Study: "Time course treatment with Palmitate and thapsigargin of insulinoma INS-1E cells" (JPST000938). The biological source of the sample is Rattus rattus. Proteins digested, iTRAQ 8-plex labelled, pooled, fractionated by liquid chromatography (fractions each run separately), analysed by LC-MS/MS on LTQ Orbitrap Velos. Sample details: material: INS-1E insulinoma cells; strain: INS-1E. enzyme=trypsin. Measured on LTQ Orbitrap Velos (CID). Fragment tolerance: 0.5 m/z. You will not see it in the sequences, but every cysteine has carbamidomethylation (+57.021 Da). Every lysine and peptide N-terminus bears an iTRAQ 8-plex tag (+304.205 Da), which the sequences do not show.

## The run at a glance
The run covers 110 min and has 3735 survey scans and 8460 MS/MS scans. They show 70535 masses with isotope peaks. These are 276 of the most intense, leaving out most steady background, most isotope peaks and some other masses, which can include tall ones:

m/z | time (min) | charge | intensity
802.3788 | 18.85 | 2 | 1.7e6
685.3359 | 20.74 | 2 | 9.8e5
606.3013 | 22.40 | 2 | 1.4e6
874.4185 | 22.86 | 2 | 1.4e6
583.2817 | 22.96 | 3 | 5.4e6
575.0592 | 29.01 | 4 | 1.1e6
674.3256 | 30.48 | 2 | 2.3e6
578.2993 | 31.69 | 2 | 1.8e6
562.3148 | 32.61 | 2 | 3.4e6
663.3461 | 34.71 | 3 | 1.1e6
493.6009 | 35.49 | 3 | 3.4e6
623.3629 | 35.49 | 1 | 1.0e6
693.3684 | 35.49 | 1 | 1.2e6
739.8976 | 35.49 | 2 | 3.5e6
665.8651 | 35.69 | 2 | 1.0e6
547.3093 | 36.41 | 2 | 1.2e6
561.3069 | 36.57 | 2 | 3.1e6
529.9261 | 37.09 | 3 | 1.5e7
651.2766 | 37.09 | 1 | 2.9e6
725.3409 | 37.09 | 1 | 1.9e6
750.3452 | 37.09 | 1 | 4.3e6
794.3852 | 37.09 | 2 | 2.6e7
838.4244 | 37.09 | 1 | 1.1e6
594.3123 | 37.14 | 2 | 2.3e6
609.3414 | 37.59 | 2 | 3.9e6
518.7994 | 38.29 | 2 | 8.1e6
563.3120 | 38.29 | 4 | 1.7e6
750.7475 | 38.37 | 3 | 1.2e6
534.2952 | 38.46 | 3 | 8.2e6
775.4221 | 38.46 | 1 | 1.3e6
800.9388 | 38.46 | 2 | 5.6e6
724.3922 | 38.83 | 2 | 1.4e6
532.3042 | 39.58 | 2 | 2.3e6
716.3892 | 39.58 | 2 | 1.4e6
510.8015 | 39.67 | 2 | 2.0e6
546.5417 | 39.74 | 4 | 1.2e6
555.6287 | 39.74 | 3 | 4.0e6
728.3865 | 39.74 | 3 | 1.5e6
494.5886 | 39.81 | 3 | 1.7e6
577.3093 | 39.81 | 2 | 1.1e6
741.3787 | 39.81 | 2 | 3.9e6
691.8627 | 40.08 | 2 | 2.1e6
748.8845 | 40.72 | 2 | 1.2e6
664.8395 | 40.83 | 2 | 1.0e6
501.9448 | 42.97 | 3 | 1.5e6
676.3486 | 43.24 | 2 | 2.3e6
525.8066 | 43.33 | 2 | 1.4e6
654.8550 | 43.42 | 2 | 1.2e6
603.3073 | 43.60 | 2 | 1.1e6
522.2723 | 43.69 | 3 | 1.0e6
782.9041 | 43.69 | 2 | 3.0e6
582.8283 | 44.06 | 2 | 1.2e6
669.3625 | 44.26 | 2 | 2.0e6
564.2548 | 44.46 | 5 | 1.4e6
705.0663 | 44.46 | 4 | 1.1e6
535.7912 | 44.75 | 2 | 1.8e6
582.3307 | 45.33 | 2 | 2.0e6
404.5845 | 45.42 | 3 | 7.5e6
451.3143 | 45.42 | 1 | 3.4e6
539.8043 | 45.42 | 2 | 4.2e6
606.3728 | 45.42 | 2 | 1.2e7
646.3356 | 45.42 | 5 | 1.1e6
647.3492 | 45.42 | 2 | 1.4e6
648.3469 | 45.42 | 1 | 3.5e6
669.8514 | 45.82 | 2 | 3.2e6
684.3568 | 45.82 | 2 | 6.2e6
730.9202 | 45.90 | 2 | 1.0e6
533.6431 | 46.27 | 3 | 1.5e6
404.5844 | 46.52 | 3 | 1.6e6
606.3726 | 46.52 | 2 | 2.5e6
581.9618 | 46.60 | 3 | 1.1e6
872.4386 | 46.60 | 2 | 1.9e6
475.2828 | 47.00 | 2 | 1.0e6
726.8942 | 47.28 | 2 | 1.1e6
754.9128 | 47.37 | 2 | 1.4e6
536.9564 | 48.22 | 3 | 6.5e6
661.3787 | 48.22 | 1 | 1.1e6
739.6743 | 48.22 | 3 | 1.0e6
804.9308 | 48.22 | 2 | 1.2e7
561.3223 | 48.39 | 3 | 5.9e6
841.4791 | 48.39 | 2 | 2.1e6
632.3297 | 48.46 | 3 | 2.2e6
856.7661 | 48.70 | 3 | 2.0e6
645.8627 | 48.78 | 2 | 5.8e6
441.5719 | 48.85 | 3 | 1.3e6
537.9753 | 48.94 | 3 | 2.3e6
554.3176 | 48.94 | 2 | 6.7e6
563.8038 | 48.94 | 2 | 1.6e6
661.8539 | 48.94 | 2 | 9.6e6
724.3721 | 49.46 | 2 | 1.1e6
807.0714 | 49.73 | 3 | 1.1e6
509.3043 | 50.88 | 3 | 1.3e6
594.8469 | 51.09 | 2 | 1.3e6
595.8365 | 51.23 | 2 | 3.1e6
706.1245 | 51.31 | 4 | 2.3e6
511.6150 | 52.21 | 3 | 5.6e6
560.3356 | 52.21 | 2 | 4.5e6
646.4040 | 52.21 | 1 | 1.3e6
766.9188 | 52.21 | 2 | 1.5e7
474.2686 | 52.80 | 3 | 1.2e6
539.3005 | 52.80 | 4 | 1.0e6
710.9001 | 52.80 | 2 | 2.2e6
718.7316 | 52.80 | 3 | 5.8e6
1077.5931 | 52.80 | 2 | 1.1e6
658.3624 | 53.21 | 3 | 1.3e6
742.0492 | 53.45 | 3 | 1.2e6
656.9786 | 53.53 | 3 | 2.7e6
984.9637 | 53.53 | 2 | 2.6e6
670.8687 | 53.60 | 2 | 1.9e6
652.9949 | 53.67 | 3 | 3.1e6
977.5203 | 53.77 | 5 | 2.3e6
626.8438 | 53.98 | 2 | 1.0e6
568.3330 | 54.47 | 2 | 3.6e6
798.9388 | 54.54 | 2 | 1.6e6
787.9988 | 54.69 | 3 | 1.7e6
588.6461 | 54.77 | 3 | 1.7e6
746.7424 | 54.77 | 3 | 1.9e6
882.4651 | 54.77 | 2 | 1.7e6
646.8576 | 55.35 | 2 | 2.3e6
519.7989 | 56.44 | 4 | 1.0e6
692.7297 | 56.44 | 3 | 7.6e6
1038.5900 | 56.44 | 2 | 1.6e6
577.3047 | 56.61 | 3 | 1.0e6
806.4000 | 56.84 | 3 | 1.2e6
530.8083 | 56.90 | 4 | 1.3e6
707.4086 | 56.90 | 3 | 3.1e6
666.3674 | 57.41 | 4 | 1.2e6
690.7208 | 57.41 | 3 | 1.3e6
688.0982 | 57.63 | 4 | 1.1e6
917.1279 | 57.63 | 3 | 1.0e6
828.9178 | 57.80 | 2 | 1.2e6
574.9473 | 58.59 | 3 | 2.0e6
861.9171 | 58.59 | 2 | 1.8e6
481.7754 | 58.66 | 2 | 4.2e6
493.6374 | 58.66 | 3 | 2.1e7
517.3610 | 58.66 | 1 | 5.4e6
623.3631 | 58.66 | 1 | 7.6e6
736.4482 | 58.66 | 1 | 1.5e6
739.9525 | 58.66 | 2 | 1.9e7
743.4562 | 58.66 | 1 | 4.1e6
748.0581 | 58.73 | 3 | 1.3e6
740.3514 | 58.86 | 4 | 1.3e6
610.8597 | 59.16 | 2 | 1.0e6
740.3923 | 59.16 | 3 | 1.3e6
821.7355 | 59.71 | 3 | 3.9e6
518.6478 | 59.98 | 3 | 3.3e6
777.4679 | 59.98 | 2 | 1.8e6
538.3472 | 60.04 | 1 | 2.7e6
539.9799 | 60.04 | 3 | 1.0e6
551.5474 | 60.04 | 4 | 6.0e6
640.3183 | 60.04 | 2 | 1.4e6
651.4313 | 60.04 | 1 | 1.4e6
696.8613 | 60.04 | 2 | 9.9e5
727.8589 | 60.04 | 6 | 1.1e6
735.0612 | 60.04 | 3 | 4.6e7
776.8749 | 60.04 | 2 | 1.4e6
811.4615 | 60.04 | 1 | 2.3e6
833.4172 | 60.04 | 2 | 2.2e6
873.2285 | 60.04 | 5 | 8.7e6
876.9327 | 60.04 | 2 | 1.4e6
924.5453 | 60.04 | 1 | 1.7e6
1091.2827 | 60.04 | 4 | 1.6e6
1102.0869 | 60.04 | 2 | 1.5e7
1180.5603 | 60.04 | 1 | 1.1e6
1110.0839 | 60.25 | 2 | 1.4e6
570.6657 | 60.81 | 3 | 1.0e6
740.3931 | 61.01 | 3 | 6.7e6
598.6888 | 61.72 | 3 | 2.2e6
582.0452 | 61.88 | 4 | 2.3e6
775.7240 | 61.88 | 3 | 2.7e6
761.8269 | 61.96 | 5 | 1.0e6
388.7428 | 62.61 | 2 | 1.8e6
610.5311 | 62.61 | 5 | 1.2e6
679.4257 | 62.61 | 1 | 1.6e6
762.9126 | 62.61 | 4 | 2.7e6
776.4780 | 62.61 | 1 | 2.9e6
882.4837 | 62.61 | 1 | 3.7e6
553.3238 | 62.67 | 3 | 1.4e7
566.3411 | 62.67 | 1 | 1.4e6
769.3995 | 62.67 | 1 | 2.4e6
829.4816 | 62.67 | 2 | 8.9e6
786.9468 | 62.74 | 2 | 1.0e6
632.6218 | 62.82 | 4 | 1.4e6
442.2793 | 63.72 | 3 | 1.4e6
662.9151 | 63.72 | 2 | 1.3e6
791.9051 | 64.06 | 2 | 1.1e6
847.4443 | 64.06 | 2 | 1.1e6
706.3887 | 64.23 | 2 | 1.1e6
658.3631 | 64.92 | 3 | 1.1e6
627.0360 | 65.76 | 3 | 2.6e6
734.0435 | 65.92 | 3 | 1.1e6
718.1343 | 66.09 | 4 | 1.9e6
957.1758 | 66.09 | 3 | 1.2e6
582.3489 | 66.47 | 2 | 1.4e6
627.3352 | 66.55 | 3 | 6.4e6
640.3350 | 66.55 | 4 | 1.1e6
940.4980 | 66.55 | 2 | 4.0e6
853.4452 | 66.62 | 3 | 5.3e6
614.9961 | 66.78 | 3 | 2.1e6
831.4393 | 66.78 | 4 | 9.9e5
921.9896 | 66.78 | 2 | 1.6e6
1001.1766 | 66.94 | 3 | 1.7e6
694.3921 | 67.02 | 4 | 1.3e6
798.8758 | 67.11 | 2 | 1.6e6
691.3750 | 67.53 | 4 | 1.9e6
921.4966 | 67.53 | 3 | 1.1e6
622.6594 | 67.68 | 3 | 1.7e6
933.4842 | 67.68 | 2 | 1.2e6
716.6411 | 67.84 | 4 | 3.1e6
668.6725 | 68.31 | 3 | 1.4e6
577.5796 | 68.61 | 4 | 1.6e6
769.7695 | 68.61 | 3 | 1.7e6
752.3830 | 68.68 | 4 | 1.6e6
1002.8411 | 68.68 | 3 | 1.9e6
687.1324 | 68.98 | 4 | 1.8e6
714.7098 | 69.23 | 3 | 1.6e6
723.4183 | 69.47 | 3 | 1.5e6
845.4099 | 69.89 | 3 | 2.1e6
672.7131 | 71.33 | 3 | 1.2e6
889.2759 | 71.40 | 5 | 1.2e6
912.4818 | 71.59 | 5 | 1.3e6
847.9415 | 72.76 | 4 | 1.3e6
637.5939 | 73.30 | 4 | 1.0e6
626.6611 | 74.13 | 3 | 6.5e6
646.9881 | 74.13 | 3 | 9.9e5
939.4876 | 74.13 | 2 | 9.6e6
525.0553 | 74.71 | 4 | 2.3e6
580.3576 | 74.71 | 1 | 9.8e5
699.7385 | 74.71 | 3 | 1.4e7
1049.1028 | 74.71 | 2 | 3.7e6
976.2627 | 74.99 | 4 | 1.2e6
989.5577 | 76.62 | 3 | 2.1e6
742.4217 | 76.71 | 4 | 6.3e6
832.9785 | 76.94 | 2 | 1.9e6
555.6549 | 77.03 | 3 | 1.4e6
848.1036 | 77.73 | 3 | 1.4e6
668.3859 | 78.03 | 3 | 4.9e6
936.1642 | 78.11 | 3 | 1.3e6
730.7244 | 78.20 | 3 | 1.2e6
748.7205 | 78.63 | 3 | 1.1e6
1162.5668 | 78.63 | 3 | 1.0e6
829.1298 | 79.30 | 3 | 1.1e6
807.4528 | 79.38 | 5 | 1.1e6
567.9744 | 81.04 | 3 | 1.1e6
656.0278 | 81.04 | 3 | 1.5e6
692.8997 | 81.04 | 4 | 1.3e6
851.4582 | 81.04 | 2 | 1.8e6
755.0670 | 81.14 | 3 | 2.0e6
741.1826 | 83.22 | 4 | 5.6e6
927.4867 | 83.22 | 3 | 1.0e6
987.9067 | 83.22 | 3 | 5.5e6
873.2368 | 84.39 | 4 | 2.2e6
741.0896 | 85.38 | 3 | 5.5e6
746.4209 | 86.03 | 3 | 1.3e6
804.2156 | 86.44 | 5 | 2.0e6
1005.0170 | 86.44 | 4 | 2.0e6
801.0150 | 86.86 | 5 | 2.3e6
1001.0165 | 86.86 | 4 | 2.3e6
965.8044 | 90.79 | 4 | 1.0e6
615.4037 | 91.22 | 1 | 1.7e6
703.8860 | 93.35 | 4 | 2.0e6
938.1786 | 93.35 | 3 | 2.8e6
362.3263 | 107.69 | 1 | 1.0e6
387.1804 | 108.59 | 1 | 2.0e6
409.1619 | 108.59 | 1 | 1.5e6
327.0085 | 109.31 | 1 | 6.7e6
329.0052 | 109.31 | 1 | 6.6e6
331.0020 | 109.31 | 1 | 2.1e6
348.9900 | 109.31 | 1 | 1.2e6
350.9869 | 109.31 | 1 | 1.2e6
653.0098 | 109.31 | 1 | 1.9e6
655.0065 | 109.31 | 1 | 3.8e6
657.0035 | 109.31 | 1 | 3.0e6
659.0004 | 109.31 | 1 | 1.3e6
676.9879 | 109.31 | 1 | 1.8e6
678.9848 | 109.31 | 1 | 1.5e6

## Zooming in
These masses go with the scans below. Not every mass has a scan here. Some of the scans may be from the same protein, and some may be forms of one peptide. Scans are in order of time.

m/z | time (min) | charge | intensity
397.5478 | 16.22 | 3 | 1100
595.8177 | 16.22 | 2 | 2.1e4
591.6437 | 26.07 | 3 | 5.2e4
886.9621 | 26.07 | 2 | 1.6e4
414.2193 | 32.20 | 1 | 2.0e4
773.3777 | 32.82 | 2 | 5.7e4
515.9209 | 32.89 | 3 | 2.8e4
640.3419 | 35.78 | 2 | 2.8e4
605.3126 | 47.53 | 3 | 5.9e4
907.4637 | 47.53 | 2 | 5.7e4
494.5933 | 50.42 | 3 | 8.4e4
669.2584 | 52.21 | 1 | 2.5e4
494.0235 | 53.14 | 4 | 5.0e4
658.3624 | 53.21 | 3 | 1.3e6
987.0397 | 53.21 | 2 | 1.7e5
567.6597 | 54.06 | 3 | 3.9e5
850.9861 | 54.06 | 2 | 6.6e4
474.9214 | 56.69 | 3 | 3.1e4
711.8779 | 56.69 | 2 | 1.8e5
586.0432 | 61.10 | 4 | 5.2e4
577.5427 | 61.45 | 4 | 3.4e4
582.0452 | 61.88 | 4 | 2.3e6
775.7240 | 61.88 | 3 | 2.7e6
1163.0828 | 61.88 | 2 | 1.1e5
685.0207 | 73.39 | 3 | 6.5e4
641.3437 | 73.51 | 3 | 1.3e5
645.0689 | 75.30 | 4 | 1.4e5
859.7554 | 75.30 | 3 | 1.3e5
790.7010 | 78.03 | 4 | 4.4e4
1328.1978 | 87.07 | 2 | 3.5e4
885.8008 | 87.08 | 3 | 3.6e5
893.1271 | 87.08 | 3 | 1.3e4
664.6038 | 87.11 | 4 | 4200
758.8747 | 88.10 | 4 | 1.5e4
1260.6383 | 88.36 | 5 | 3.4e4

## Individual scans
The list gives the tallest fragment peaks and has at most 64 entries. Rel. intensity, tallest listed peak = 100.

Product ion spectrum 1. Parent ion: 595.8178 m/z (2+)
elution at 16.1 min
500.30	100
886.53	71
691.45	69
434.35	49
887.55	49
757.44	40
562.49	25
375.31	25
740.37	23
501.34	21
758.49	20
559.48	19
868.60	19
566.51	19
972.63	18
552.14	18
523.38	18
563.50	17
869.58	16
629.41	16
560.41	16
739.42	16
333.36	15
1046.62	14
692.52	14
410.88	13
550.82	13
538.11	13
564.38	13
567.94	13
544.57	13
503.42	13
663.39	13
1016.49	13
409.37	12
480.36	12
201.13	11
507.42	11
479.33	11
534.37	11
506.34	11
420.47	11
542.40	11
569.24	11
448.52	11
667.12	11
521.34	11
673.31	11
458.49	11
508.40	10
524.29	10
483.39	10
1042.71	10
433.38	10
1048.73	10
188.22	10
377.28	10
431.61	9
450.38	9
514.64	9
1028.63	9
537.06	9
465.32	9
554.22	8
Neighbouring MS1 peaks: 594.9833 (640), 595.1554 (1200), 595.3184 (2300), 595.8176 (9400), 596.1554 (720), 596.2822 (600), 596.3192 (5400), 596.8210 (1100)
Interpretation: EQEPVER, 0.98
Protein: Death-inducer obliterator 1 (Dido1, A0A8I5ZXE0, Rattus norvegicus)
Fragment annotation: 500.30: y4, 691.45: b3, 434.35: b1, 757.44: y6, 562.49: b2, 501.34: y4 iso1, 758.49: y6 iso1, 629.41: y5, 739.42: y6-H2O, 692.52: b3 iso1, 663.39: a3, 534.37: a2

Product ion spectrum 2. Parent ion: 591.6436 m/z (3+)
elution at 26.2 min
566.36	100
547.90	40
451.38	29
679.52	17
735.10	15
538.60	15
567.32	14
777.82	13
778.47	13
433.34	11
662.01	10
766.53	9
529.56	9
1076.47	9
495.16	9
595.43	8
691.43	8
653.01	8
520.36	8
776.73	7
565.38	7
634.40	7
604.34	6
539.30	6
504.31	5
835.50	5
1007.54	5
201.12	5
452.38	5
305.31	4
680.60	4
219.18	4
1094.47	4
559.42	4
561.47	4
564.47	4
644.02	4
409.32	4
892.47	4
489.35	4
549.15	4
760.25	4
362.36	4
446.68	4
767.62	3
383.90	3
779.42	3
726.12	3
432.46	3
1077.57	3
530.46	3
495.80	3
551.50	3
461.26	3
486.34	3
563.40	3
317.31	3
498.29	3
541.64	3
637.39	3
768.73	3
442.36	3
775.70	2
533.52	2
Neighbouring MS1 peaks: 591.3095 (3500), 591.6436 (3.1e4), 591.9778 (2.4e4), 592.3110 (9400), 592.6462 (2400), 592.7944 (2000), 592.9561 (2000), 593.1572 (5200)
Interpretation: GASGGGSGGDSLDK, 0.99
Protein: 4'-phosphopantetheine phosphatase (Pank4, G3V7T3, Rattus norvegicus)
Fragment annotation: 566.36: y2, 547.90: b11^2, 451.38: y1, 679.52: y3, 567.32: y2 iso1, 778.47: b7, 433.34: b2, 662.01: b13^2 or y12-H2O^2, 766.53: y4, 1076.47: b11-H2O, 595.43: b12-H2O^2, 691.43: b6, 653.01: b13-H2O^2, 520.36: b3, 634.40: b5, 604.34: b12^2, 504.31: b10^2, 835.50: b8, 1007.54: b10, 452.38: y1 iso1, 680.60: y3 iso1, 1094.47: b11, 559.42: b4-H2O, 892.47: b9, 362.36: b1, 767.62: y4 iso1, 779.42: b7 iso1, 1077.57: b11-H2O iso1, 498.29: y7^2

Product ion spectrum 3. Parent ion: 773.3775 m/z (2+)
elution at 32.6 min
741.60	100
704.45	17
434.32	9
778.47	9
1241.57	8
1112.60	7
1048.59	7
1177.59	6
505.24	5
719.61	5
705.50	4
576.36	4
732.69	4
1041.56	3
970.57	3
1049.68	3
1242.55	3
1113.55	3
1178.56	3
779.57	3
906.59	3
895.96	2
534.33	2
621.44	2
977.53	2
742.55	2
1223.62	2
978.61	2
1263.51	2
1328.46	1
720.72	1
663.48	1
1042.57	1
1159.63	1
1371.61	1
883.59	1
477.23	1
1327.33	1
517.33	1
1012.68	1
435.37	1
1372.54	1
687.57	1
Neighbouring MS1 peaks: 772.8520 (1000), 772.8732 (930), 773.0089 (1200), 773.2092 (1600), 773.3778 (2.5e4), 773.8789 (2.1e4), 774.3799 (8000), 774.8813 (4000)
Interpretation: EAASDM(ox)SPYVR, 0.99
Protein: AP-3 complex subunit beta (Ap3b2, A0ABK0LE23, Rattus norvegicus)
Fragment annotation: 434.32: b1, 778.47: b5, 1112.60: y10, 505.24: b2, 576.36: b3, 1041.56: y9, 970.57: y8, 1113.55: y10 iso1, 779.57: b5 iso1, 534.33: y4, 663.48: b4, 1042.57: y9 iso1, 435.37: b1 iso1

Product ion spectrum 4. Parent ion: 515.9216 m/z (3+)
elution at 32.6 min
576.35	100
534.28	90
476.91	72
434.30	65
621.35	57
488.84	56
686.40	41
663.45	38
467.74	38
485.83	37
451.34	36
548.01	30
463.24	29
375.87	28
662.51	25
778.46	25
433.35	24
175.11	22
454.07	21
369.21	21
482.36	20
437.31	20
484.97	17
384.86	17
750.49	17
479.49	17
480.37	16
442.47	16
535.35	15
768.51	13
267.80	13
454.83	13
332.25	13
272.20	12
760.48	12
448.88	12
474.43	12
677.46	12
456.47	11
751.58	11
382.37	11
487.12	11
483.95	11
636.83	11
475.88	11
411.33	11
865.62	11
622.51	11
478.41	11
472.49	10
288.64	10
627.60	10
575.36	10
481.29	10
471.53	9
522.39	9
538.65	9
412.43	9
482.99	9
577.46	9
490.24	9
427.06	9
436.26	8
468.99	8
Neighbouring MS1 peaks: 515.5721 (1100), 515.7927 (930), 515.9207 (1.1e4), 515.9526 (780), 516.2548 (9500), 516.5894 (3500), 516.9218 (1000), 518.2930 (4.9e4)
Same neutral mass as scan 3, in a different charge state and at about the same time. The peaks in common include that scan's b1, b3, b4, b5 and y4.
Interpretation: EAASDM(ox)SPYVR, 0.99
Protein: AP-3 complex subunit beta (Ap3b2, A0ABK0LE23, Rattus norvegicus)
Fragment annotation: 576.35: b3, 534.28: y4, 434.30: b1, 621.35: y5, 686.40: b10^2, 663.45: b4, 485.83: y8^2, 463.24: b6^2, 778.46: b5, 175.11: y1, 437.31: y3, 384.86: y6^2, 442.47: y7^2, 535.35: y4 iso1, 267.80: y4^2, 636.83: b9^2, 622.51: y5 iso1, 577.46: b3 iso1

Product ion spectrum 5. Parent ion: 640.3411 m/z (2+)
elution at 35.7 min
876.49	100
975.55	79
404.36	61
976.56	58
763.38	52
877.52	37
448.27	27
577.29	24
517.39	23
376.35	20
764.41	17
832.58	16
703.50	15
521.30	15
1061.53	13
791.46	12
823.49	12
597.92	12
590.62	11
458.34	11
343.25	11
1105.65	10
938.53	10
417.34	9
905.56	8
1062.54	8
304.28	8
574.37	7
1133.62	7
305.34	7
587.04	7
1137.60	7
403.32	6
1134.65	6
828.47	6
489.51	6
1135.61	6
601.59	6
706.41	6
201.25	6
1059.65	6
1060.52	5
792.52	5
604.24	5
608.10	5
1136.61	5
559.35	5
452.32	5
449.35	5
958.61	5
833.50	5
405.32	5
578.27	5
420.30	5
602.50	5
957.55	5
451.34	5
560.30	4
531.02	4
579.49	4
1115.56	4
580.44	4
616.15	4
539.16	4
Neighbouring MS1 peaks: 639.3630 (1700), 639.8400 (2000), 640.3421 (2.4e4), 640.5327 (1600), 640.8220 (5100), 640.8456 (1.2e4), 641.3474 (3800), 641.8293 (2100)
Interpretation: VLGEEGSER, 0.99
Protein: 17S U2 SnRNP complex component HTATSF1 (Htatsf1, A6KSQ2, Rattus norvegicus)
Fragment annotation: 876.49: y8, 404.36: b1, 763.38: y7, 877.52: y8 iso1, 448.27: y4, 577.29: y5, 517.39: b2, 376.35: a1, 764.41: y7 iso1, 832.58: b5, 703.50: b4, 1105.65: b8, 304.28: y2, 574.37: b3, 489.51: a2, 706.41: y6, 559.35: y5-H2O, 449.35: y4 iso1, 958.61: b7-H2O, 833.50: b5 iso1, 405.32: b1 iso1, 578.27: y5 iso1

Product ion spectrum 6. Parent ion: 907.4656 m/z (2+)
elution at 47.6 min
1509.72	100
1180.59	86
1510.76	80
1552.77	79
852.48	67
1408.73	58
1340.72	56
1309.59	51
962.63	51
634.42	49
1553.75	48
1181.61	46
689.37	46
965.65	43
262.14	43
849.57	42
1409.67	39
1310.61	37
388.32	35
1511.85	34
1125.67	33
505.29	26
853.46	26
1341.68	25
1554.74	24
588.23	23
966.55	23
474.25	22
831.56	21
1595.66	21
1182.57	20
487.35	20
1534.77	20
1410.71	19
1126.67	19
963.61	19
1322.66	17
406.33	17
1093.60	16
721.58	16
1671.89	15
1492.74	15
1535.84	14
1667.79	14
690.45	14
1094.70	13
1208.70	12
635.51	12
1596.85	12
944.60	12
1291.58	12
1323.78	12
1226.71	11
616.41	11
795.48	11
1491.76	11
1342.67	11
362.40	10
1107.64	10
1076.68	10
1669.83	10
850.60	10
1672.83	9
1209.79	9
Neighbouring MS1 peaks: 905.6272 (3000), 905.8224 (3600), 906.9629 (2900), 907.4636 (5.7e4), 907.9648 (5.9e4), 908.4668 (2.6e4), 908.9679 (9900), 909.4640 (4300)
Interpretation: TVESQLYTNPDSR, 0.99
Protein: Dedicator of cytokinesis protein 4 (Dock4, A0A8I5ZNR8, Rattus norvegicus)
Fragment annotation: 1180.59: y10, 1552.77: b11, 852.48: y7, 1408.73: y12, 1340.72: b9, 1309.59: y11, 962.63: b6, 634.42: b3, 1553.75: b11 iso1, 1181.61: y10 iso1, 689.37: y6, 965.65: y8, 262.14: y2, 849.57: b5, 1409.67: y12 iso1, 1310.61: y11 iso1, 1125.67: b7, 505.29: b2, 853.46: y7 iso1, 1341.68: b9 iso1, 588.23: y5, 966.55: y8 iso1, 474.25: y4, 831.56: b5-H2O, 487.35: b2-H2O, 1534.77: b11-H2O, 1126.67: b7 iso1, 963.61: b6 iso1, 1322.66: b9-H2O, 406.33: b1, 1093.60: y9, 721.58: b4, 690.45: y6 iso1, 1094.70: y9 iso1, 1208.70: b8-H2O, 635.51: b3 iso1, 944.60: b6-H2O, 1291.58: y11-H2O, 1323.78: b9-H2O iso1, 1226.71: b8, 616.41: b3-H2O, 1107.64: b7-H2O, 850.60: b5 iso1, 1209.79: b8-H2O iso1

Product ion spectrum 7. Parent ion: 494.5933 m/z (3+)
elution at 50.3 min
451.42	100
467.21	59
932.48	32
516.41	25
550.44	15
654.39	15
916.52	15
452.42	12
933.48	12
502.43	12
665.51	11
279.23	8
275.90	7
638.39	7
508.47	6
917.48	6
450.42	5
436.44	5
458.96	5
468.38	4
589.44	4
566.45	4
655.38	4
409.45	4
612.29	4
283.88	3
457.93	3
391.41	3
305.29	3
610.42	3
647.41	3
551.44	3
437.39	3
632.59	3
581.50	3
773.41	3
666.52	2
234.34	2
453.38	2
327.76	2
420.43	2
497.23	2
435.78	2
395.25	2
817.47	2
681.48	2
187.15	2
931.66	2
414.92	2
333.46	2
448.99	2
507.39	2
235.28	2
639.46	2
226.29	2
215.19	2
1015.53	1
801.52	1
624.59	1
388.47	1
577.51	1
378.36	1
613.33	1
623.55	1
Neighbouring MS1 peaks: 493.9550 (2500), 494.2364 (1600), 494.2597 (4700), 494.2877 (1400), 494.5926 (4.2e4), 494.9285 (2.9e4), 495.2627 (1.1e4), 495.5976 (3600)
Interpretation: YEGFDDK, 0.50; other, 0.50
Protein: Autophagy related 2B (Atg2b, F1MAF8, Rattus norvegicus), if the peptide is right
Fragment annotation: 451.42: y1, 516.41: b6^2, 654.39: b3, 916.52: b5, 452.42: y1 iso1, 917.48: b5 iso1, 458.96: b5^2, 566.45: y2, 655.38: b3 iso1, 283.88: y2^2, 681.48: y3, 801.52: b4

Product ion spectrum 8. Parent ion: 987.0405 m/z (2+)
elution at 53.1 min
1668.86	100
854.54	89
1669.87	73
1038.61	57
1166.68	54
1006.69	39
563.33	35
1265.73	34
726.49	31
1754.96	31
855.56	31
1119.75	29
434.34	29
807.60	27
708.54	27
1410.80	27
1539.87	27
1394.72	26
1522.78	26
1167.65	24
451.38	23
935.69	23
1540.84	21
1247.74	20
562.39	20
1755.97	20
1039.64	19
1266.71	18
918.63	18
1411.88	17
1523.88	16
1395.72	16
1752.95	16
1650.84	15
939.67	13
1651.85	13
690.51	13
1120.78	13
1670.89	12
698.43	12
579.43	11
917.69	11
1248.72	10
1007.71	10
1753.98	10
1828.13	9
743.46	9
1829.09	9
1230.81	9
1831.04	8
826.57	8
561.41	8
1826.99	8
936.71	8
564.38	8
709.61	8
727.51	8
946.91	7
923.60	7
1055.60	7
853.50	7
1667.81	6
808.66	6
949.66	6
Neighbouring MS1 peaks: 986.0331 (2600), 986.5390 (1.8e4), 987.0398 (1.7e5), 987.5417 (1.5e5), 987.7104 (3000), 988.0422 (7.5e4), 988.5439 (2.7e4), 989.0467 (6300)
Interpretation: EEYQLAQVEQK, 0.99
Protein: Nucleolar RNA helicase 2 (Ddx21, Q3B8Q1, Rattus norvegicus)
Fragment annotation: 854.54: b4, 1038.61: b6, 1166.68: b7, 1006.69: y6, 563.33: b2, 1265.73: b8, 726.49: b3, 855.56: b4 iso1, 1119.75: y7, 434.34: b1, 807.60: y4, 708.54: y3, 1410.80: y9, 1539.87: y10, 1394.72: b9, 1522.78: b10, 1167.65: b7 iso1, 451.38: y1, 935.69: y5, 1540.84: y10 iso1, 1247.74: y8 or b8-H2O, 562.39: y2-NH3, 1039.64: b6 iso1, 1266.71: b8 iso1, 918.63: y5-NH3, 1411.88: y9 iso1, 1523.88: b10 iso1, 1395.72: b9 iso1, 690.51: y3-H2O, 1120.78: y7 iso1, 698.43: a3, 579.43: y2, 917.69: y5-H2O, 1007.71: y6 iso1, 1230.81: y8-NH3, 826.57: a4, 561.41: y2-H2O, 936.71: y5 iso1, 564.38: b2 iso1, 709.61: y3 iso1, 727.51: b3 iso1, 808.66: y4 iso1, 949.66: b5-H2O

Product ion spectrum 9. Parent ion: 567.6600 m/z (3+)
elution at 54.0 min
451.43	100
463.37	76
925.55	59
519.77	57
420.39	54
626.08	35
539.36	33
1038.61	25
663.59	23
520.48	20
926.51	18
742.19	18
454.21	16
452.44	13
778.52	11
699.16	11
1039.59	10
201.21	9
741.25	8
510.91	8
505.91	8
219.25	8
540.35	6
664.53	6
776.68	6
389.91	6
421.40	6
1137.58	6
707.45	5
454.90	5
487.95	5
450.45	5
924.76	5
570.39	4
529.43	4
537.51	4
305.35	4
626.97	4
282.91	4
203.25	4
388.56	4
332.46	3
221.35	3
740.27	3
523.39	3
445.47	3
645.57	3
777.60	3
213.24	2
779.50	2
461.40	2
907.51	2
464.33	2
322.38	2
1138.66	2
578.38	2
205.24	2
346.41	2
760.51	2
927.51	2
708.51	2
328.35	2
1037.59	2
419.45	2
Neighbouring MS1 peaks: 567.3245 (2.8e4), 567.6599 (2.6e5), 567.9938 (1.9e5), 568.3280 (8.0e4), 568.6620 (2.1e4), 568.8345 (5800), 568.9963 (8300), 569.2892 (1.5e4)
Interpretation: DGTEAM(ox)LVLK, 0.99
Protein: GPI-anchor transamidase component PIGU (Pigu, Q8CHJ1, Rattus norvegicus)
Fragment annotation: 451.43: y1, 463.37: b6^2, 925.55: b6, 519.77: b7^2, 420.39: b1, 626.08: b9^2, 1038.61: b7, 663.59: y3, 926.51: b6 iso1, 454.21: b6-H2O^2 or y5-NH3^2, 452.44: y1 iso1, 778.52: b5, 1039.59: b7 iso1, 510.91: b7-H2O^2, 664.53: y3 iso1, 776.68: y4, 389.91: b5^2, 421.40: b1 iso1, 1137.58: b8, 707.45: b4, 282.91: y2^2, 332.46: y3^2, 645.57: y3-H2O, 777.60: y4 iso1, 779.50: b5 iso1, 907.51: b6-H2O, 1138.66: b8 iso1, 578.38: b3, 708.51: b4 iso1

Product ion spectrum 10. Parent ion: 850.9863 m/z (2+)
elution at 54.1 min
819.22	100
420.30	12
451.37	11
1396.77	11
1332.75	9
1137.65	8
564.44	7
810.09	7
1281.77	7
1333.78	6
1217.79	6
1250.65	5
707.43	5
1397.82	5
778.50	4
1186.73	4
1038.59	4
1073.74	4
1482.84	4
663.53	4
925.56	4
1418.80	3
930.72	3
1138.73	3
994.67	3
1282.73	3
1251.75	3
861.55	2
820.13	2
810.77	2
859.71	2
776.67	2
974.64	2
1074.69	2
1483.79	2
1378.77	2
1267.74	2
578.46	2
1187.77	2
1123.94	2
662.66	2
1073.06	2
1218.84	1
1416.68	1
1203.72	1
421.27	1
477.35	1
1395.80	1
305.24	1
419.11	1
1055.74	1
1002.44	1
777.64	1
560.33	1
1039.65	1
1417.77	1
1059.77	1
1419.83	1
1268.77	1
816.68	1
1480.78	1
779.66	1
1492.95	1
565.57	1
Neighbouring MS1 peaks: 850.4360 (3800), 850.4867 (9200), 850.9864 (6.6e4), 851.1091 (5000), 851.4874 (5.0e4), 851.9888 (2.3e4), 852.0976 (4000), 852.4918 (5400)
The same neutral mass as scan 9, at another charge and at about the same time. Recurring here: scan 9's b4, b5, b6, b7, b8, y1, y3 and y4.
Interpretation: DGTEAM(ox)LVLK, 0.99
Protein: GPI-anchor transamidase component PIGU (Pigu, Q8CHJ1, Rattus norvegicus)
Fragment annotation: 420.30: b1, 451.37: y1, 1137.65: b8, 564.44: y2, 1281.77: y9, 1250.65: b9, 707.43: b4, 778.50: b5, 1038.59: b7, 663.53: y3, 925.56: b6, 1138.73: b8 iso1, 994.67: y6, 1282.73: y9 iso1, 1251.75: b9 iso1, 776.67: y4, 421.27: b1 iso1, 777.64: y4 iso1, 1039.65: b7 iso1, 779.66: b5 iso1, 565.57: y2 iso1

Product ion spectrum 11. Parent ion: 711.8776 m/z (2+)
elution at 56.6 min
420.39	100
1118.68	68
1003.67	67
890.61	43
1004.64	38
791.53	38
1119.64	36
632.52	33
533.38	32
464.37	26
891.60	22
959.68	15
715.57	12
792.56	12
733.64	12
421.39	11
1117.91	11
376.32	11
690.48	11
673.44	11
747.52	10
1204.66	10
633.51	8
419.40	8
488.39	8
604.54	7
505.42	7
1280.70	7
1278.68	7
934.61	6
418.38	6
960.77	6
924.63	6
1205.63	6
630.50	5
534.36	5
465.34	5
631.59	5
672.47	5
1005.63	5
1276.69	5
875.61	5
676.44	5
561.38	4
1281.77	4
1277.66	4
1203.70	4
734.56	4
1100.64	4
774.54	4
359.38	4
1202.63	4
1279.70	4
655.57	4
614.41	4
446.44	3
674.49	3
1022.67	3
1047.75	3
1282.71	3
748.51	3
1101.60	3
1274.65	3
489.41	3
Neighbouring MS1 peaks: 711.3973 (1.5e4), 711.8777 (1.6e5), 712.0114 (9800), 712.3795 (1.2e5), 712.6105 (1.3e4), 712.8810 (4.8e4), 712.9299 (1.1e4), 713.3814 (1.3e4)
Interpretation: DIVTPEAW(diox)R, 0.85; other, 0.15
Protein: AT-rich interaction domain 1B (Arid1b, A0ABK0M6J6, Rattus norvegicus)
Fragment annotation: 420.39: b1, 1003.67: y8, 890.61: y7, 1004.64: y8 iso1, 791.53: y6, 632.52: b3, 533.38: b2, 464.37: y3, 891.60: y7 iso1, 959.68: b6, 715.57: b4-H2O, 792.56: y6 iso1, 733.64: b4, 421.39: b1 iso1, 376.32: y2-NH3, 690.48: y5, 673.44: y5-NH3, 633.51: b3 iso1, 604.54: a3, 505.42: a2, 960.77: b6 iso1, 534.36: b2 iso1, 465.34: y3 iso1, 672.47: y5-H2O, 734.56: b4 iso1, 774.54: y6-NH3, 674.49: y5-NH3 iso1

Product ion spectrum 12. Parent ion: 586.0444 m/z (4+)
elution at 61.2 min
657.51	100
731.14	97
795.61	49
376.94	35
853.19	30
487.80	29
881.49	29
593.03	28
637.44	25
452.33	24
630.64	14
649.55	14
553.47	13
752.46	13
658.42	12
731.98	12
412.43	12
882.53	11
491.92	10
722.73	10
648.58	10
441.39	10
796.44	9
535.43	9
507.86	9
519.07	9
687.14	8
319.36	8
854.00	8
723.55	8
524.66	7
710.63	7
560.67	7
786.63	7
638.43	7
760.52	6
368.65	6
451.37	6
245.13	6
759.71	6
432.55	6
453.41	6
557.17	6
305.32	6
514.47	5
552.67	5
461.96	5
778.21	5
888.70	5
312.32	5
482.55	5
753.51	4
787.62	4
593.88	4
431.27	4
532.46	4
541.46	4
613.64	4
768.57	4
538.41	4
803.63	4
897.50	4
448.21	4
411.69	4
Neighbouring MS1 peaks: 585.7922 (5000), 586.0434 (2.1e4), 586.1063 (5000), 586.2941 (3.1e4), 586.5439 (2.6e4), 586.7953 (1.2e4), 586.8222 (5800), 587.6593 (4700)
Interpretation: FNADEFEDM(diox)VAEKR, 0.90
Protein: Large ribosomal subunit protein uL16 (Rpl10, Q6PDV7, Rattus norvegicus)
Fragment annotation: 657.51: y8^2, 731.14: y9^2, 795.61: y10^2, 376.94: b4^2, 853.19: y11^2, 487.80: y9^3, 881.49: b5, 593.03: y7^2 or y12^3, 637.44: b3, 452.33: b1, 752.46: b4, 882.53: b5 iso1, 648.58: y8-H2O^2, 535.43: y6^2, 638.43: b3 iso1, 453.41: b1 iso1, 753.51: b4 iso1, 538.41: a2

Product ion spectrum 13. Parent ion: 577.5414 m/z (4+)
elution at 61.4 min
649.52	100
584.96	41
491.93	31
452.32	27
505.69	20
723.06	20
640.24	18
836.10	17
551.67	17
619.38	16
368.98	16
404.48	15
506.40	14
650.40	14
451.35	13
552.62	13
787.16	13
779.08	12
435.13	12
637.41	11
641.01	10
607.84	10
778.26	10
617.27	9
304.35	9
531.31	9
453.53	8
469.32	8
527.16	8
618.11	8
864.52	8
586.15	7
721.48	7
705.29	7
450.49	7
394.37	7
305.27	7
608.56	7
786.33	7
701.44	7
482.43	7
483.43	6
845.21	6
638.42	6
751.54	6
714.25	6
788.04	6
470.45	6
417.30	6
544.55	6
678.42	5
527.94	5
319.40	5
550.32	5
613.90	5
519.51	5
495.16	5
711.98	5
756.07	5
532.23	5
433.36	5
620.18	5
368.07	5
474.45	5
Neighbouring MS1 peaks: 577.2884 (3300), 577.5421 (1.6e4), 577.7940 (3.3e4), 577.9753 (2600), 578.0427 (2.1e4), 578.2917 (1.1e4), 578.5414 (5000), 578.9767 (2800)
Compared with scan 12, this peptide measures about 34.01 Da lighter. The peaks in common include scan 12's b1 and b3. Shifted by that mass, divided by the ion's charge: that scan's y11^2 to 836.10.
Interpretation: FNAD(-h2o)EFEDM(ox)VAEKR, 0.60; FNADE(-h2o)FEDM(ox)VAEKR, 0.25; other, 0.15
The fragments leave the site open.
Protein: Large ribosomal subunit protein uL16 (Rpl10, Q6PDV7, Rattus norvegicus), if the peptide is right
Fragment annotation (first sequence): 649.52: y8^2, 584.96: y7^2, 452.32: b1, 723.06: y9^2, 836.10: y11^2, 368.98: y3^2, 404.48: y4^2, 637.41: b3, 304.35: y2^2, 638.42: b3 iso1

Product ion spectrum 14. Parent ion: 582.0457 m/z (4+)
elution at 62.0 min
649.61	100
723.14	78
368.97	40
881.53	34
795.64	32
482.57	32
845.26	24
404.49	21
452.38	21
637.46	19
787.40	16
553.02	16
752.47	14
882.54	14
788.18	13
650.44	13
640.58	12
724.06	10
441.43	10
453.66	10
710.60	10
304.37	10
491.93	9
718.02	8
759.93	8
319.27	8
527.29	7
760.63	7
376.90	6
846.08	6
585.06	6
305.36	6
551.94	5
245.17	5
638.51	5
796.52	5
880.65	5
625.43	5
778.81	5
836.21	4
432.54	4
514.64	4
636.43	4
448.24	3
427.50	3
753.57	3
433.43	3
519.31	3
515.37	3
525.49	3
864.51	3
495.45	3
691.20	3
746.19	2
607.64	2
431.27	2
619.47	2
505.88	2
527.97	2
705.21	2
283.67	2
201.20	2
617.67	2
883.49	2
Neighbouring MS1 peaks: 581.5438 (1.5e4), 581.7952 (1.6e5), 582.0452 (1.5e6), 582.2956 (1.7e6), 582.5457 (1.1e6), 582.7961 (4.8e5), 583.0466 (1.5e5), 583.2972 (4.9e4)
Against scan 12, the neutral mass is about 15.99 Da lighter. Recurring here: that scan's b1, b3, b4 and b5. Shifted by that mass, divided by the ion's charge: that scan's y8^2 to 649.61, y9^2 to 723.14, y9^3 to 482.57, y10^2 to 787.40, y11^2 to 845.26.
Interpretation: FNADEFEDM(ox)VAEKR, 0.99
Protein: Large ribosomal subunit protein uL16 (Rpl10, Q6PDV7, Rattus norvegicus)
Fragment annotation: 649.61: y8^2, 723.14: y9^2, 368.97: y3^2, 881.53: b5, 795.64: b11^2, 482.57: y9^3, 845.26: y11^2, 404.49: y4^2, 452.38: b1, 637.46: b3, 787.40: y10^2, 752.47: b4, 882.54: b5 iso1, 640.58: y8-H2O^2, 441.43: b5^2, 710.60: b9^2, 304.37: y2^2, 585.06: y7^2, 638.51: b3 iso1, 880.65: y12^2, 753.57: b4 iso1, 864.51: b5-NH3, 607.64: y2

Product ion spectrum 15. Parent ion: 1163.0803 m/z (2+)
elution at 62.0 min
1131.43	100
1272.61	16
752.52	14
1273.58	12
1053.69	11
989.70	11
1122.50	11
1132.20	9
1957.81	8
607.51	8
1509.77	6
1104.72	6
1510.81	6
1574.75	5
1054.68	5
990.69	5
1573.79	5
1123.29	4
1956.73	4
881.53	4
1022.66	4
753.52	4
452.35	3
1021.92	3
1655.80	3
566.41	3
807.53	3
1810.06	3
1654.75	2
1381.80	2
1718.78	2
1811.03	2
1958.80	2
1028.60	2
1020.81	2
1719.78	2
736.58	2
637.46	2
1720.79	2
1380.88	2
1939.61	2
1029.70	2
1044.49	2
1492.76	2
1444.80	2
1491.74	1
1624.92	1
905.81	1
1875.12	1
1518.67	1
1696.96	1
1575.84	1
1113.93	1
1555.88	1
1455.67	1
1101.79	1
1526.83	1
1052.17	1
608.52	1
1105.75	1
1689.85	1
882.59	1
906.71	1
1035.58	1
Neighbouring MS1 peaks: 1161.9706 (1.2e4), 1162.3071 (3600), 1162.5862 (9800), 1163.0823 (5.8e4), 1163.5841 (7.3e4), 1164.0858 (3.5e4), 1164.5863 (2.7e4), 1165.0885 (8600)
The same neutral mass as scan 14, at another charge and at about the same time. Recurring here: that scan's b1, b3, b4, b5 and y2.
Interpretation: FNADEFEDM(ox)VAEKR, 0.99
Protein: Large ribosomal subunit protein uL16 (Rpl10, Q6PDV7, Rattus norvegicus)
Fragment annotation: 1272.61: b8, 752.52: b4, 1273.58: b8 iso1, 1053.69: y6, 607.51: y2, 1574.75: y10 iso1, 1054.68: y6 iso1, 1573.79: y10, 881.53: b5, 753.52: b4 iso1, 452.35: b1, 566.41: b2, 807.53: y4, 1718.78: b12, 1028.60: b6, 1719.78: b12 iso1, 736.58: y3, 637.46: b3, 1029.70: b6 iso1, 1555.88: y10-H2O, 608.52: y2 iso1, 882.59: b5 iso1

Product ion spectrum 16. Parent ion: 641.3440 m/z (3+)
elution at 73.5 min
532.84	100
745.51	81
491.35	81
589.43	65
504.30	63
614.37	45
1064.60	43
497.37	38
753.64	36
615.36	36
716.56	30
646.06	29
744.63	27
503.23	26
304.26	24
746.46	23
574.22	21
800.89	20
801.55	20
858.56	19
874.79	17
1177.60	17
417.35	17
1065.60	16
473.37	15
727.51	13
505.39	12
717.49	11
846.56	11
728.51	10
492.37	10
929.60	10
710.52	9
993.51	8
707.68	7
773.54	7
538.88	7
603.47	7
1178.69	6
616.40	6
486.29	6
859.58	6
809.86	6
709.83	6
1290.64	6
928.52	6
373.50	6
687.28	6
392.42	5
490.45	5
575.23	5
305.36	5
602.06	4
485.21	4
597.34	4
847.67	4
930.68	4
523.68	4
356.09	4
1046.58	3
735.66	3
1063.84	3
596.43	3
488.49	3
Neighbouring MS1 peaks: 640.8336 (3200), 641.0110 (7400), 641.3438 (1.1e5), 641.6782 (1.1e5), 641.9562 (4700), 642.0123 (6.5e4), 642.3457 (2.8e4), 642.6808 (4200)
Interpretation: SVPEEM(ox)ALLQSLER, 0.99
Protein: Leucine rich repeat containing 40 (Lrrc40, A0A8I6GL58, Rattus norvegicus)
Fragment annotation: 532.84: b7^2, 745.51: y6, 491.35: b2, 589.43: b8^2, 504.30: y4, 614.37: y5-H2O, 1064.60: b7, 497.37: b6^2, 753.64: b11^2, 716.56: y12^2, 646.06: b9^2, 744.63: b11-H2O^2, 304.26: y2, 746.46: y6 iso1, 858.56: y7, 874.79: b13^2, 1177.60: b8, 417.35: y3, 1065.60: b7 iso1, 473.37: b2-H2O, 727.51: y6-H2O, 505.39: y4 iso1, 846.56: b5, 492.37: b2 iso1, 929.60: y8, 993.51: b6, 538.88: y9^2, 603.47: y10^2, 1178.69: b8 iso1, 486.29: y4-H2O, 859.58: y7 iso1, 1290.64: b9, 392.42: b1, 847.67: b5 iso1, 930.68: y8 iso1, 1046.58: b7-H2O

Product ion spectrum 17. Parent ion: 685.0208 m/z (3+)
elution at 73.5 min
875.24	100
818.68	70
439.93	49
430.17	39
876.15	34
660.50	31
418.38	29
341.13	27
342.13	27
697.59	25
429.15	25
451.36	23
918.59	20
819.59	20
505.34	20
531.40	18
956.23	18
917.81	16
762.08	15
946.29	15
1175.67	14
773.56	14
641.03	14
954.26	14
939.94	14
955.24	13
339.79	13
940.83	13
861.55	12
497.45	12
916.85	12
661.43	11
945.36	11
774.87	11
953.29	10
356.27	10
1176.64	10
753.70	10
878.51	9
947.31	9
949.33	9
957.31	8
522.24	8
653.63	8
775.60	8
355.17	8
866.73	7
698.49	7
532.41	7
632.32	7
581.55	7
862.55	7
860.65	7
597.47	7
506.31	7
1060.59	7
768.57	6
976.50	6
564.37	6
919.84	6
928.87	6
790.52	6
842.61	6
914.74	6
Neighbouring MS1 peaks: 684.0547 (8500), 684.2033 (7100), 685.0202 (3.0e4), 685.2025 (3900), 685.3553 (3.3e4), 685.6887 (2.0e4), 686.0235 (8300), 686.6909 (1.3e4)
Interpretation: LLEISAEDAERW(diox)ER, 0.90
Protein: Pre-mRNA-splicing factor SYF2 (Syf2, Q4QRB2, Rattus norvegicus)
Fragment annotation: 875.24: b12^2, 818.68: y13^2, 439.93: y6^2, 660.50: b3, 418.38: b1, 697.59: y11^2, 531.40: b2, 762.08: y12^2, 1175.67: b8, 773.56: b4, 641.03: y10^2, 939.94: b13^2, 339.79: y4^2, 497.45: y7^2, 661.43: b3 iso1, 1176.64: b8 iso1, 878.51: y6, 522.24: y3, 532.41: b2 iso1, 860.65: b5, 597.47: y9^2, 1060.59: b7, 976.50: y7-NH3, 842.61: b5-H2O

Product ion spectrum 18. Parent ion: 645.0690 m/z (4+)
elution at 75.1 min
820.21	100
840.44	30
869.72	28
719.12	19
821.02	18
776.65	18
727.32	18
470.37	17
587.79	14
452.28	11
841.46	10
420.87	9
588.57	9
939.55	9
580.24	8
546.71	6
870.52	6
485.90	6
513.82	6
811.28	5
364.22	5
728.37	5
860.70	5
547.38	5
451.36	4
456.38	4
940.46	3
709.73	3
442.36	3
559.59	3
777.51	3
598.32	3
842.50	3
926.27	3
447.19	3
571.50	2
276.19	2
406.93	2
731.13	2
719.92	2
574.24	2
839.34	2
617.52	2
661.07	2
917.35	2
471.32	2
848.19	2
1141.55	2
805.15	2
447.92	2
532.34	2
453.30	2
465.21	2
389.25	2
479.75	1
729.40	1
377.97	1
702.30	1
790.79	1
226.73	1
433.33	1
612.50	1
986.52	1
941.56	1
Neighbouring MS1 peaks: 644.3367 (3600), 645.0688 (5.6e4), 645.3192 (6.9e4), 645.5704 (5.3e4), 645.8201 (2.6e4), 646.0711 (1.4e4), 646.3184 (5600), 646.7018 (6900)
Interpretation: M(ox)CDLVSDFDGFSERFK, 0.99
Protein: Adenylosuccinate synthetase isozyme 2 (Adss2, A6JGD7, Rattus norvegicus)
Fragment annotation: 820.21: y11^2, 840.44: b4, 869.72: y12^2, 719.12: y9^2, 776.65: y10^2, 727.32: b3, 470.37: b5^2, 587.79: y7^2, 452.28: b1, 841.46: b4 iso1, 420.87: b4^2, 939.55: b5, 580.24: y12^3, 485.90: y5^2, 728.37: b3 iso1, 451.36: y1, 940.46: b5 iso1, 442.36: y4^2, 598.32: y2, 926.27: y13^2, 453.30: b1 iso1

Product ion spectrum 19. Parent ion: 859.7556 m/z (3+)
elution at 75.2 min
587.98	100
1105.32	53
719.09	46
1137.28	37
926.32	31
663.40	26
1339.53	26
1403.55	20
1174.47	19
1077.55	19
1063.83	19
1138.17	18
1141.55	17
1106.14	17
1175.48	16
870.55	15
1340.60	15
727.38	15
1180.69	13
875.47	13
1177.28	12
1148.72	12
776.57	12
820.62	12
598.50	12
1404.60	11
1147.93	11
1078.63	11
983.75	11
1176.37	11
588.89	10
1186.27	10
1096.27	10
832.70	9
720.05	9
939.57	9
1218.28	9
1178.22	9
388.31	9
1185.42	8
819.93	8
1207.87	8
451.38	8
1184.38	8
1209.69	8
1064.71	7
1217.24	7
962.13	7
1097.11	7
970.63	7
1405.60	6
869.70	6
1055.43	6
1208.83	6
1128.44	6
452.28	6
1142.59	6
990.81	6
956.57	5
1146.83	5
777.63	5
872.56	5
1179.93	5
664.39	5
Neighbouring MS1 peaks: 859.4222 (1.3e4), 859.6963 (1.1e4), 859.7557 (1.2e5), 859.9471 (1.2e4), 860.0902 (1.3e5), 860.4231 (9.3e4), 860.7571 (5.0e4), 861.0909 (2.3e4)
The same neutral mass as scan 18, at another charge and at about the same time. The peaks in common include that scan's y1, y2, y7^2, y9^2, y10^2, y11^2, y12^2 and y13^2.
Interpretation: M(ox)CDLVSDFDGFSERFK, 0.99
Protein: Adenylosuccinate synthetase isozyme 2 (Adss2, A6JGD7, Rattus norvegicus)
Fragment annotation: 587.98: y7^2, 719.09: y9^2, 926.32: y13^2, 1403.55: b9, 1174.47: y7, 1063.83: y15^2 or b15^2, 1141.55: b7, 1175.48: y7 iso1, 727.38: b3, 776.57: y10^2, 598.50: y2, 1404.60: b9 iso1, 983.75: y14^2, 939.57: b5, 819.93: y11^2, 451.38: y1, 970.63: y5, 869.70: y12^2, 1142.59: b7 iso1, 990.81: b14^2

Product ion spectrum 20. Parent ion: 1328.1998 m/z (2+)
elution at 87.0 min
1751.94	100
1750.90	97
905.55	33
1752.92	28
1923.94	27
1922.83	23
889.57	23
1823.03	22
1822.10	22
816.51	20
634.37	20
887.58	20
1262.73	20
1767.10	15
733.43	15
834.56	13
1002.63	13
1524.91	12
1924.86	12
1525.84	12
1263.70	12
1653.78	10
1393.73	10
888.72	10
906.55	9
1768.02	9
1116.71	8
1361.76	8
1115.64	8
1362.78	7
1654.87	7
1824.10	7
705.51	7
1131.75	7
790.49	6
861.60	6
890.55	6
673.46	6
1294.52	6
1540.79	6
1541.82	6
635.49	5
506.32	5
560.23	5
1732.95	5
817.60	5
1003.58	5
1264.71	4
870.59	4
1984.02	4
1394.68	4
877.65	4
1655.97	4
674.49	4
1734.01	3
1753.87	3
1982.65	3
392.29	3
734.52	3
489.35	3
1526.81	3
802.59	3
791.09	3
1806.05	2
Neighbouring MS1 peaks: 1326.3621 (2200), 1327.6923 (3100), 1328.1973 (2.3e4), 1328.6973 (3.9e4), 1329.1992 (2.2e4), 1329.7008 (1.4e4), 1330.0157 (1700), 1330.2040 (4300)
Interpretation: SNQVTAPEYVFLISELAGEQR, 0.99
Protein: Protein strawberry notch homolog 1 (Sbno1, Q5BJL5, Rattus norvegicus)
Fragment annotation: 1751.94: y15 iso1, 1750.90: y15, 905.55: b6, 1923.94: y17 iso1, 1922.83: y17, 889.57: y8, 1823.03: y16 iso1, 1822.10: y16, 816.51: b5-H2O, 634.37: b3, 887.58: b6-H2O, 1262.73: y11, 1767.10: b13, 733.43: b4, 834.56: b5, 1002.63: b7 or y9, 1524.91: y13, 1525.84: y13 iso1, 1263.70: y11 iso1, 1653.78: y14 or b12, 1393.73: b10, 888.72: b6-H2O iso1, 906.55: b6 iso1, 1768.02: b13 iso1, 1361.76: y12, 1115.64: y10, 1362.78: y12 iso1, 705.51: a4, 1131.75: b8, 890.55: y8 iso1, 673.46: y6, 1294.52: b9, 1540.79: b11, 1541.82: b11 iso1, 635.49: b3 iso1, 506.32: b2, 560.23: y5, 1732.95: y15-H2O, 1394.68: b10 iso1, 877.65: a6, 392.29: b1, 734.52: b4 iso1, 802.59: y7

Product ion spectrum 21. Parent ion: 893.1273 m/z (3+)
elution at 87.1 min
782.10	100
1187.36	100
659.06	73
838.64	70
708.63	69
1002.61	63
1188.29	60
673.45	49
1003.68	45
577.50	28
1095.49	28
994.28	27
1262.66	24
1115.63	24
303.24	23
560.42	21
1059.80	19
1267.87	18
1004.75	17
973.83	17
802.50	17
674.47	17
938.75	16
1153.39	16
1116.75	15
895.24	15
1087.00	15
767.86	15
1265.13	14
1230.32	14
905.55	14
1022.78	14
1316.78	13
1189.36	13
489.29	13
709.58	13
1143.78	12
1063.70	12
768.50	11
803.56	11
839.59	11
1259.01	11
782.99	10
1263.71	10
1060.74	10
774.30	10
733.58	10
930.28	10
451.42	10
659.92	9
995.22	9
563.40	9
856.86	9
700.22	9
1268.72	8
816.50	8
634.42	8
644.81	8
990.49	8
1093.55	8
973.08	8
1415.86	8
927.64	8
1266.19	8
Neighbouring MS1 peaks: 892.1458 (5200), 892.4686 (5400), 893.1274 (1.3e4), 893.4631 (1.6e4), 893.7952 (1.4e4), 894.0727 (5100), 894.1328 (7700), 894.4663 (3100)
Against scan 20, the neutral mass is about 21.98 Da heavier. Recurring here: scan 20's b3, b4, b6, y5, y6, y7, y10 and y11. Shifted by that mass: scan 20's b9 to 1316.78, b10 to 1415.86.
Interpretation: SNQVTAPEYVFLISELAGEQR with a sodium ion in place of a proton (+21.982 Da) (unlocalised), 0.90
Protein: Protein strawberry notch homolog 1 (Sbno1, Q5BJL5, Rattus norvegicus)
Fragment annotation: 782.10: b11^2, 659.06: b9^2, 838.64: y14^2 or b12^2, 708.63: b10^2, 1002.61: y9 or b7, 673.45: y6, 577.50: b8^2, 994.28: b15-H2O^2, 1262.66: y11, 1115.63: y10, 303.24: y2, 560.42: y5, 1059.80: b16^2, 802.50: y7, 674.47: y6 iso1, 938.75: b14^2, 1116.75: y10 iso1, 895.24: b13^2, 905.55: b6, 1022.78: y18^2, 1316.78: b9, 489.29: y4, 1143.78: y20^2, 803.56: y7 iso1, 1263.71: y11 iso1, 733.58: b4, 816.50: b5-H2O, 634.42: b3, 973.08: y17^2, 1415.86: b10

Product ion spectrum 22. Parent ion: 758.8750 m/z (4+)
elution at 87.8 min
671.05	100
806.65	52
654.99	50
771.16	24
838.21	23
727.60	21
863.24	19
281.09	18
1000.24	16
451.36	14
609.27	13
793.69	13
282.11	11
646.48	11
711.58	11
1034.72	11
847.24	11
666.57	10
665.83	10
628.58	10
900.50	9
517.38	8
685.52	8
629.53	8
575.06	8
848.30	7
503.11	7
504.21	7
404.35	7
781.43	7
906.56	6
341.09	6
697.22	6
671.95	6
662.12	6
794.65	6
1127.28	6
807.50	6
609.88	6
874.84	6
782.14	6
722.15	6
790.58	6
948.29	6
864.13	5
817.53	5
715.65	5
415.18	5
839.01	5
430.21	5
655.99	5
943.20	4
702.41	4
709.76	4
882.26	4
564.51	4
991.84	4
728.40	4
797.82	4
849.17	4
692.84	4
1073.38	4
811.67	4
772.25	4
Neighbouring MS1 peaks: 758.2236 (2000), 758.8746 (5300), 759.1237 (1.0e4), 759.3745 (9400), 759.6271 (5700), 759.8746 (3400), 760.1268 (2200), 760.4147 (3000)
Interpretation: VIEM(ox)IQNCLASLPDDLPHSEAGM(ox)R, 0.99
Protein: Mediator of RNA polymerase II transcription subunit 7 (Med7, A6HDR5, Rattus norvegicus)
Fragment annotation: 671.05: y12^2, 806.65: y15^2, 654.99: b8^2, 771.16: y14^2, 838.21: b12-H2O^2, 727.60: y13^2, 863.24: y16^2, 1000.24: y18^2, 793.69: b4, 646.48: b3, 711.58: b9^2, 1034.72: b6, 847.24: b12^2, 666.57: y6, 628.58: b3-H2O, 900.50: y8, 517.38: b2, 404.35: b1, 906.56: b5, 794.65: b4 iso1, 943.20: y17^2

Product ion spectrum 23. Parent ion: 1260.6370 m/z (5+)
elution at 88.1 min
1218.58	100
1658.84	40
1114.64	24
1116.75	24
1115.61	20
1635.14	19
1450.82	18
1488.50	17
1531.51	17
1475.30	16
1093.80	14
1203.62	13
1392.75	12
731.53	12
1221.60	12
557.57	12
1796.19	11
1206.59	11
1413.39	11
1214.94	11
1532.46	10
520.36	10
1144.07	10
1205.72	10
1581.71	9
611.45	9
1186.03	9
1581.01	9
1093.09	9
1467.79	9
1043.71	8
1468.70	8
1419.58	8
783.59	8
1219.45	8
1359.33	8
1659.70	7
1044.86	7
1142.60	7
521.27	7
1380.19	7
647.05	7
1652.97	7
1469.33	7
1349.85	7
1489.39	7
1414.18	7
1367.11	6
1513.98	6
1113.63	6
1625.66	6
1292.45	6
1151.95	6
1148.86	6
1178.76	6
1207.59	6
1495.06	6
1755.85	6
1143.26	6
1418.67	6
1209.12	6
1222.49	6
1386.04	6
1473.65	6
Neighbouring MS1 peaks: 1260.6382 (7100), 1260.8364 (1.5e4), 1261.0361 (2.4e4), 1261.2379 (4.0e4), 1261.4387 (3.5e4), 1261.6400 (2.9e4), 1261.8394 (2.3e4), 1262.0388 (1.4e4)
Interpretation: unidentified

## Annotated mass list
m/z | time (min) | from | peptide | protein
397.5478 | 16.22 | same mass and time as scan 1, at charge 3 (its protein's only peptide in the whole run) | EQEPVER | Dido1 (rests on one peptide)
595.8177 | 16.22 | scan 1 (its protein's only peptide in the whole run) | EQEPVER | Dido1 (rests on one peptide)
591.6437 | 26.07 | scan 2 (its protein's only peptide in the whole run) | GASGGGSGGDSLDK | Pank4 (rests on one peptide)
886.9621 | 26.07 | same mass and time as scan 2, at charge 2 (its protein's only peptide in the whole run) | GASGGGSGGDSLDK | Pank4 (rests on one peptide)
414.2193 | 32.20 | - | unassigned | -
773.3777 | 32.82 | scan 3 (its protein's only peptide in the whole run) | EAASDM(ox)SPYVR | Ap3b2 (rests on one peptide)
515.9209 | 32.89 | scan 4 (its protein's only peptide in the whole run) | EAASDM(ox)SPYVR | Ap3b2 (rests on one peptide)
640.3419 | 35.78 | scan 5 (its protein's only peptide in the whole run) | VLGEEGSER | Htatsf1 (rests on one peptide)
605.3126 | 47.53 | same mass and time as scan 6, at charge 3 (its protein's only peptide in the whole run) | TVESQLYTNPDSR | Dock4 (rests on one peptide)
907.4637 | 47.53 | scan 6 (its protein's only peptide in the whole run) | TVESQLYTNPDSR | Dock4 (rests on one peptide)
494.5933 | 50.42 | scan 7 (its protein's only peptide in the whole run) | YEGFDDK (uncertain) | Atg2b, if the peptide is right (rests on one peptide)
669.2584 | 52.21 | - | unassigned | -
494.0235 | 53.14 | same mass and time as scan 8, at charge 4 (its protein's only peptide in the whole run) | EEYQLAQVEQK | Ddx21 (rests on one peptide)
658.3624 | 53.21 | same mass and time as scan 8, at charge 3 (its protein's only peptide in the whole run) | EEYQLAQVEQK | Ddx21 (rests on one peptide)
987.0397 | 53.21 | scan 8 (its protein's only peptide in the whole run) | EEYQLAQVEQK | Ddx21 (rests on one peptide)
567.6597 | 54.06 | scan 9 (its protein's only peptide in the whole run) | DGTEAM(ox)LVLK | Pigu (rests on one peptide)
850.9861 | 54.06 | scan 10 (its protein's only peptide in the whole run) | DGTEAM(ox)LVLK | Pigu (rests on one peptide)
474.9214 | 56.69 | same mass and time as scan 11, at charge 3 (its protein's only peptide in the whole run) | DIVTPEAW(diox)R | Arid1b (rests on one peptide)
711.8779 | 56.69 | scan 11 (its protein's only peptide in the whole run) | DIVTPEAW(diox)R | Arid1b (rests on one peptide)
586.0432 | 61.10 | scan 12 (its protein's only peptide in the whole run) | FNADEFEDM(diox)VAEKR | Rpl10 (rests on one peptide)
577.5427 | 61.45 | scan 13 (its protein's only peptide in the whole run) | FNAD(-h2o)EFEDM(ox)VAEKR (uncertain) | Rpl10, if the peptide is right (rests on one peptide)
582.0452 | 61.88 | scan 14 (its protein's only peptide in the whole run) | FNADEFEDM(ox)VAEKR | Rpl10 (rests on one peptide)
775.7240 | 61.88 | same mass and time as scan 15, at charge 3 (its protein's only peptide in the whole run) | FNADEFEDM(ox)VAEKR | Rpl10 (rests on one peptide)
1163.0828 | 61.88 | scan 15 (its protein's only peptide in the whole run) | FNADEFEDM(ox)VAEKR | Rpl10 (rests on one peptide)
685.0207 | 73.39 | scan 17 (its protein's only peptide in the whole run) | LLEISAEDAERW(diox)ER | Syf2 (rests on one peptide)
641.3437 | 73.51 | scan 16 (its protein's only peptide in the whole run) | SVPEEM(ox)ALLQSLER | Lrrc40 (rests on one peptide)
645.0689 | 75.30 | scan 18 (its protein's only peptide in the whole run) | M(ox)CDLVSDFDGFSERFK | Adss2 (rests on one peptide)
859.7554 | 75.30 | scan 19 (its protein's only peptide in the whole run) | M(ox)CDLVSDFDGFSERFK | Adss2 (rests on one peptide)
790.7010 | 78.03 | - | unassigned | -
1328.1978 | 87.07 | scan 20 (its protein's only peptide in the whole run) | SNQVTAPEYVFLISELAGEQR | Sbno1 (rests on one peptide)
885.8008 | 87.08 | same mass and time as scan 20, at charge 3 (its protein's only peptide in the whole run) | SNQVTAPEYVFLISELAGEQR | Sbno1 (rests on one peptide)
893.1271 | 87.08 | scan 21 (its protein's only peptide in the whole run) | SNQVTAPEYVFLISELAGEQR plus a sodium ion in place of a proton (+21.982 Da), site not determined | Sbno1 (rests on one peptide)
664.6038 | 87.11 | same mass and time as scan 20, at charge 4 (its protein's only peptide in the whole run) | SNQVTAPEYVFLISELAGEQR | Sbno1 (rests on one peptide)
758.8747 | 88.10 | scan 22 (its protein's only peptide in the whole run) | VIEM(ox)IQNCLASLPDDLPHSEAGM(ox)R | Med7 (rests on one peptide)
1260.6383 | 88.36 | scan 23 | unassigned | -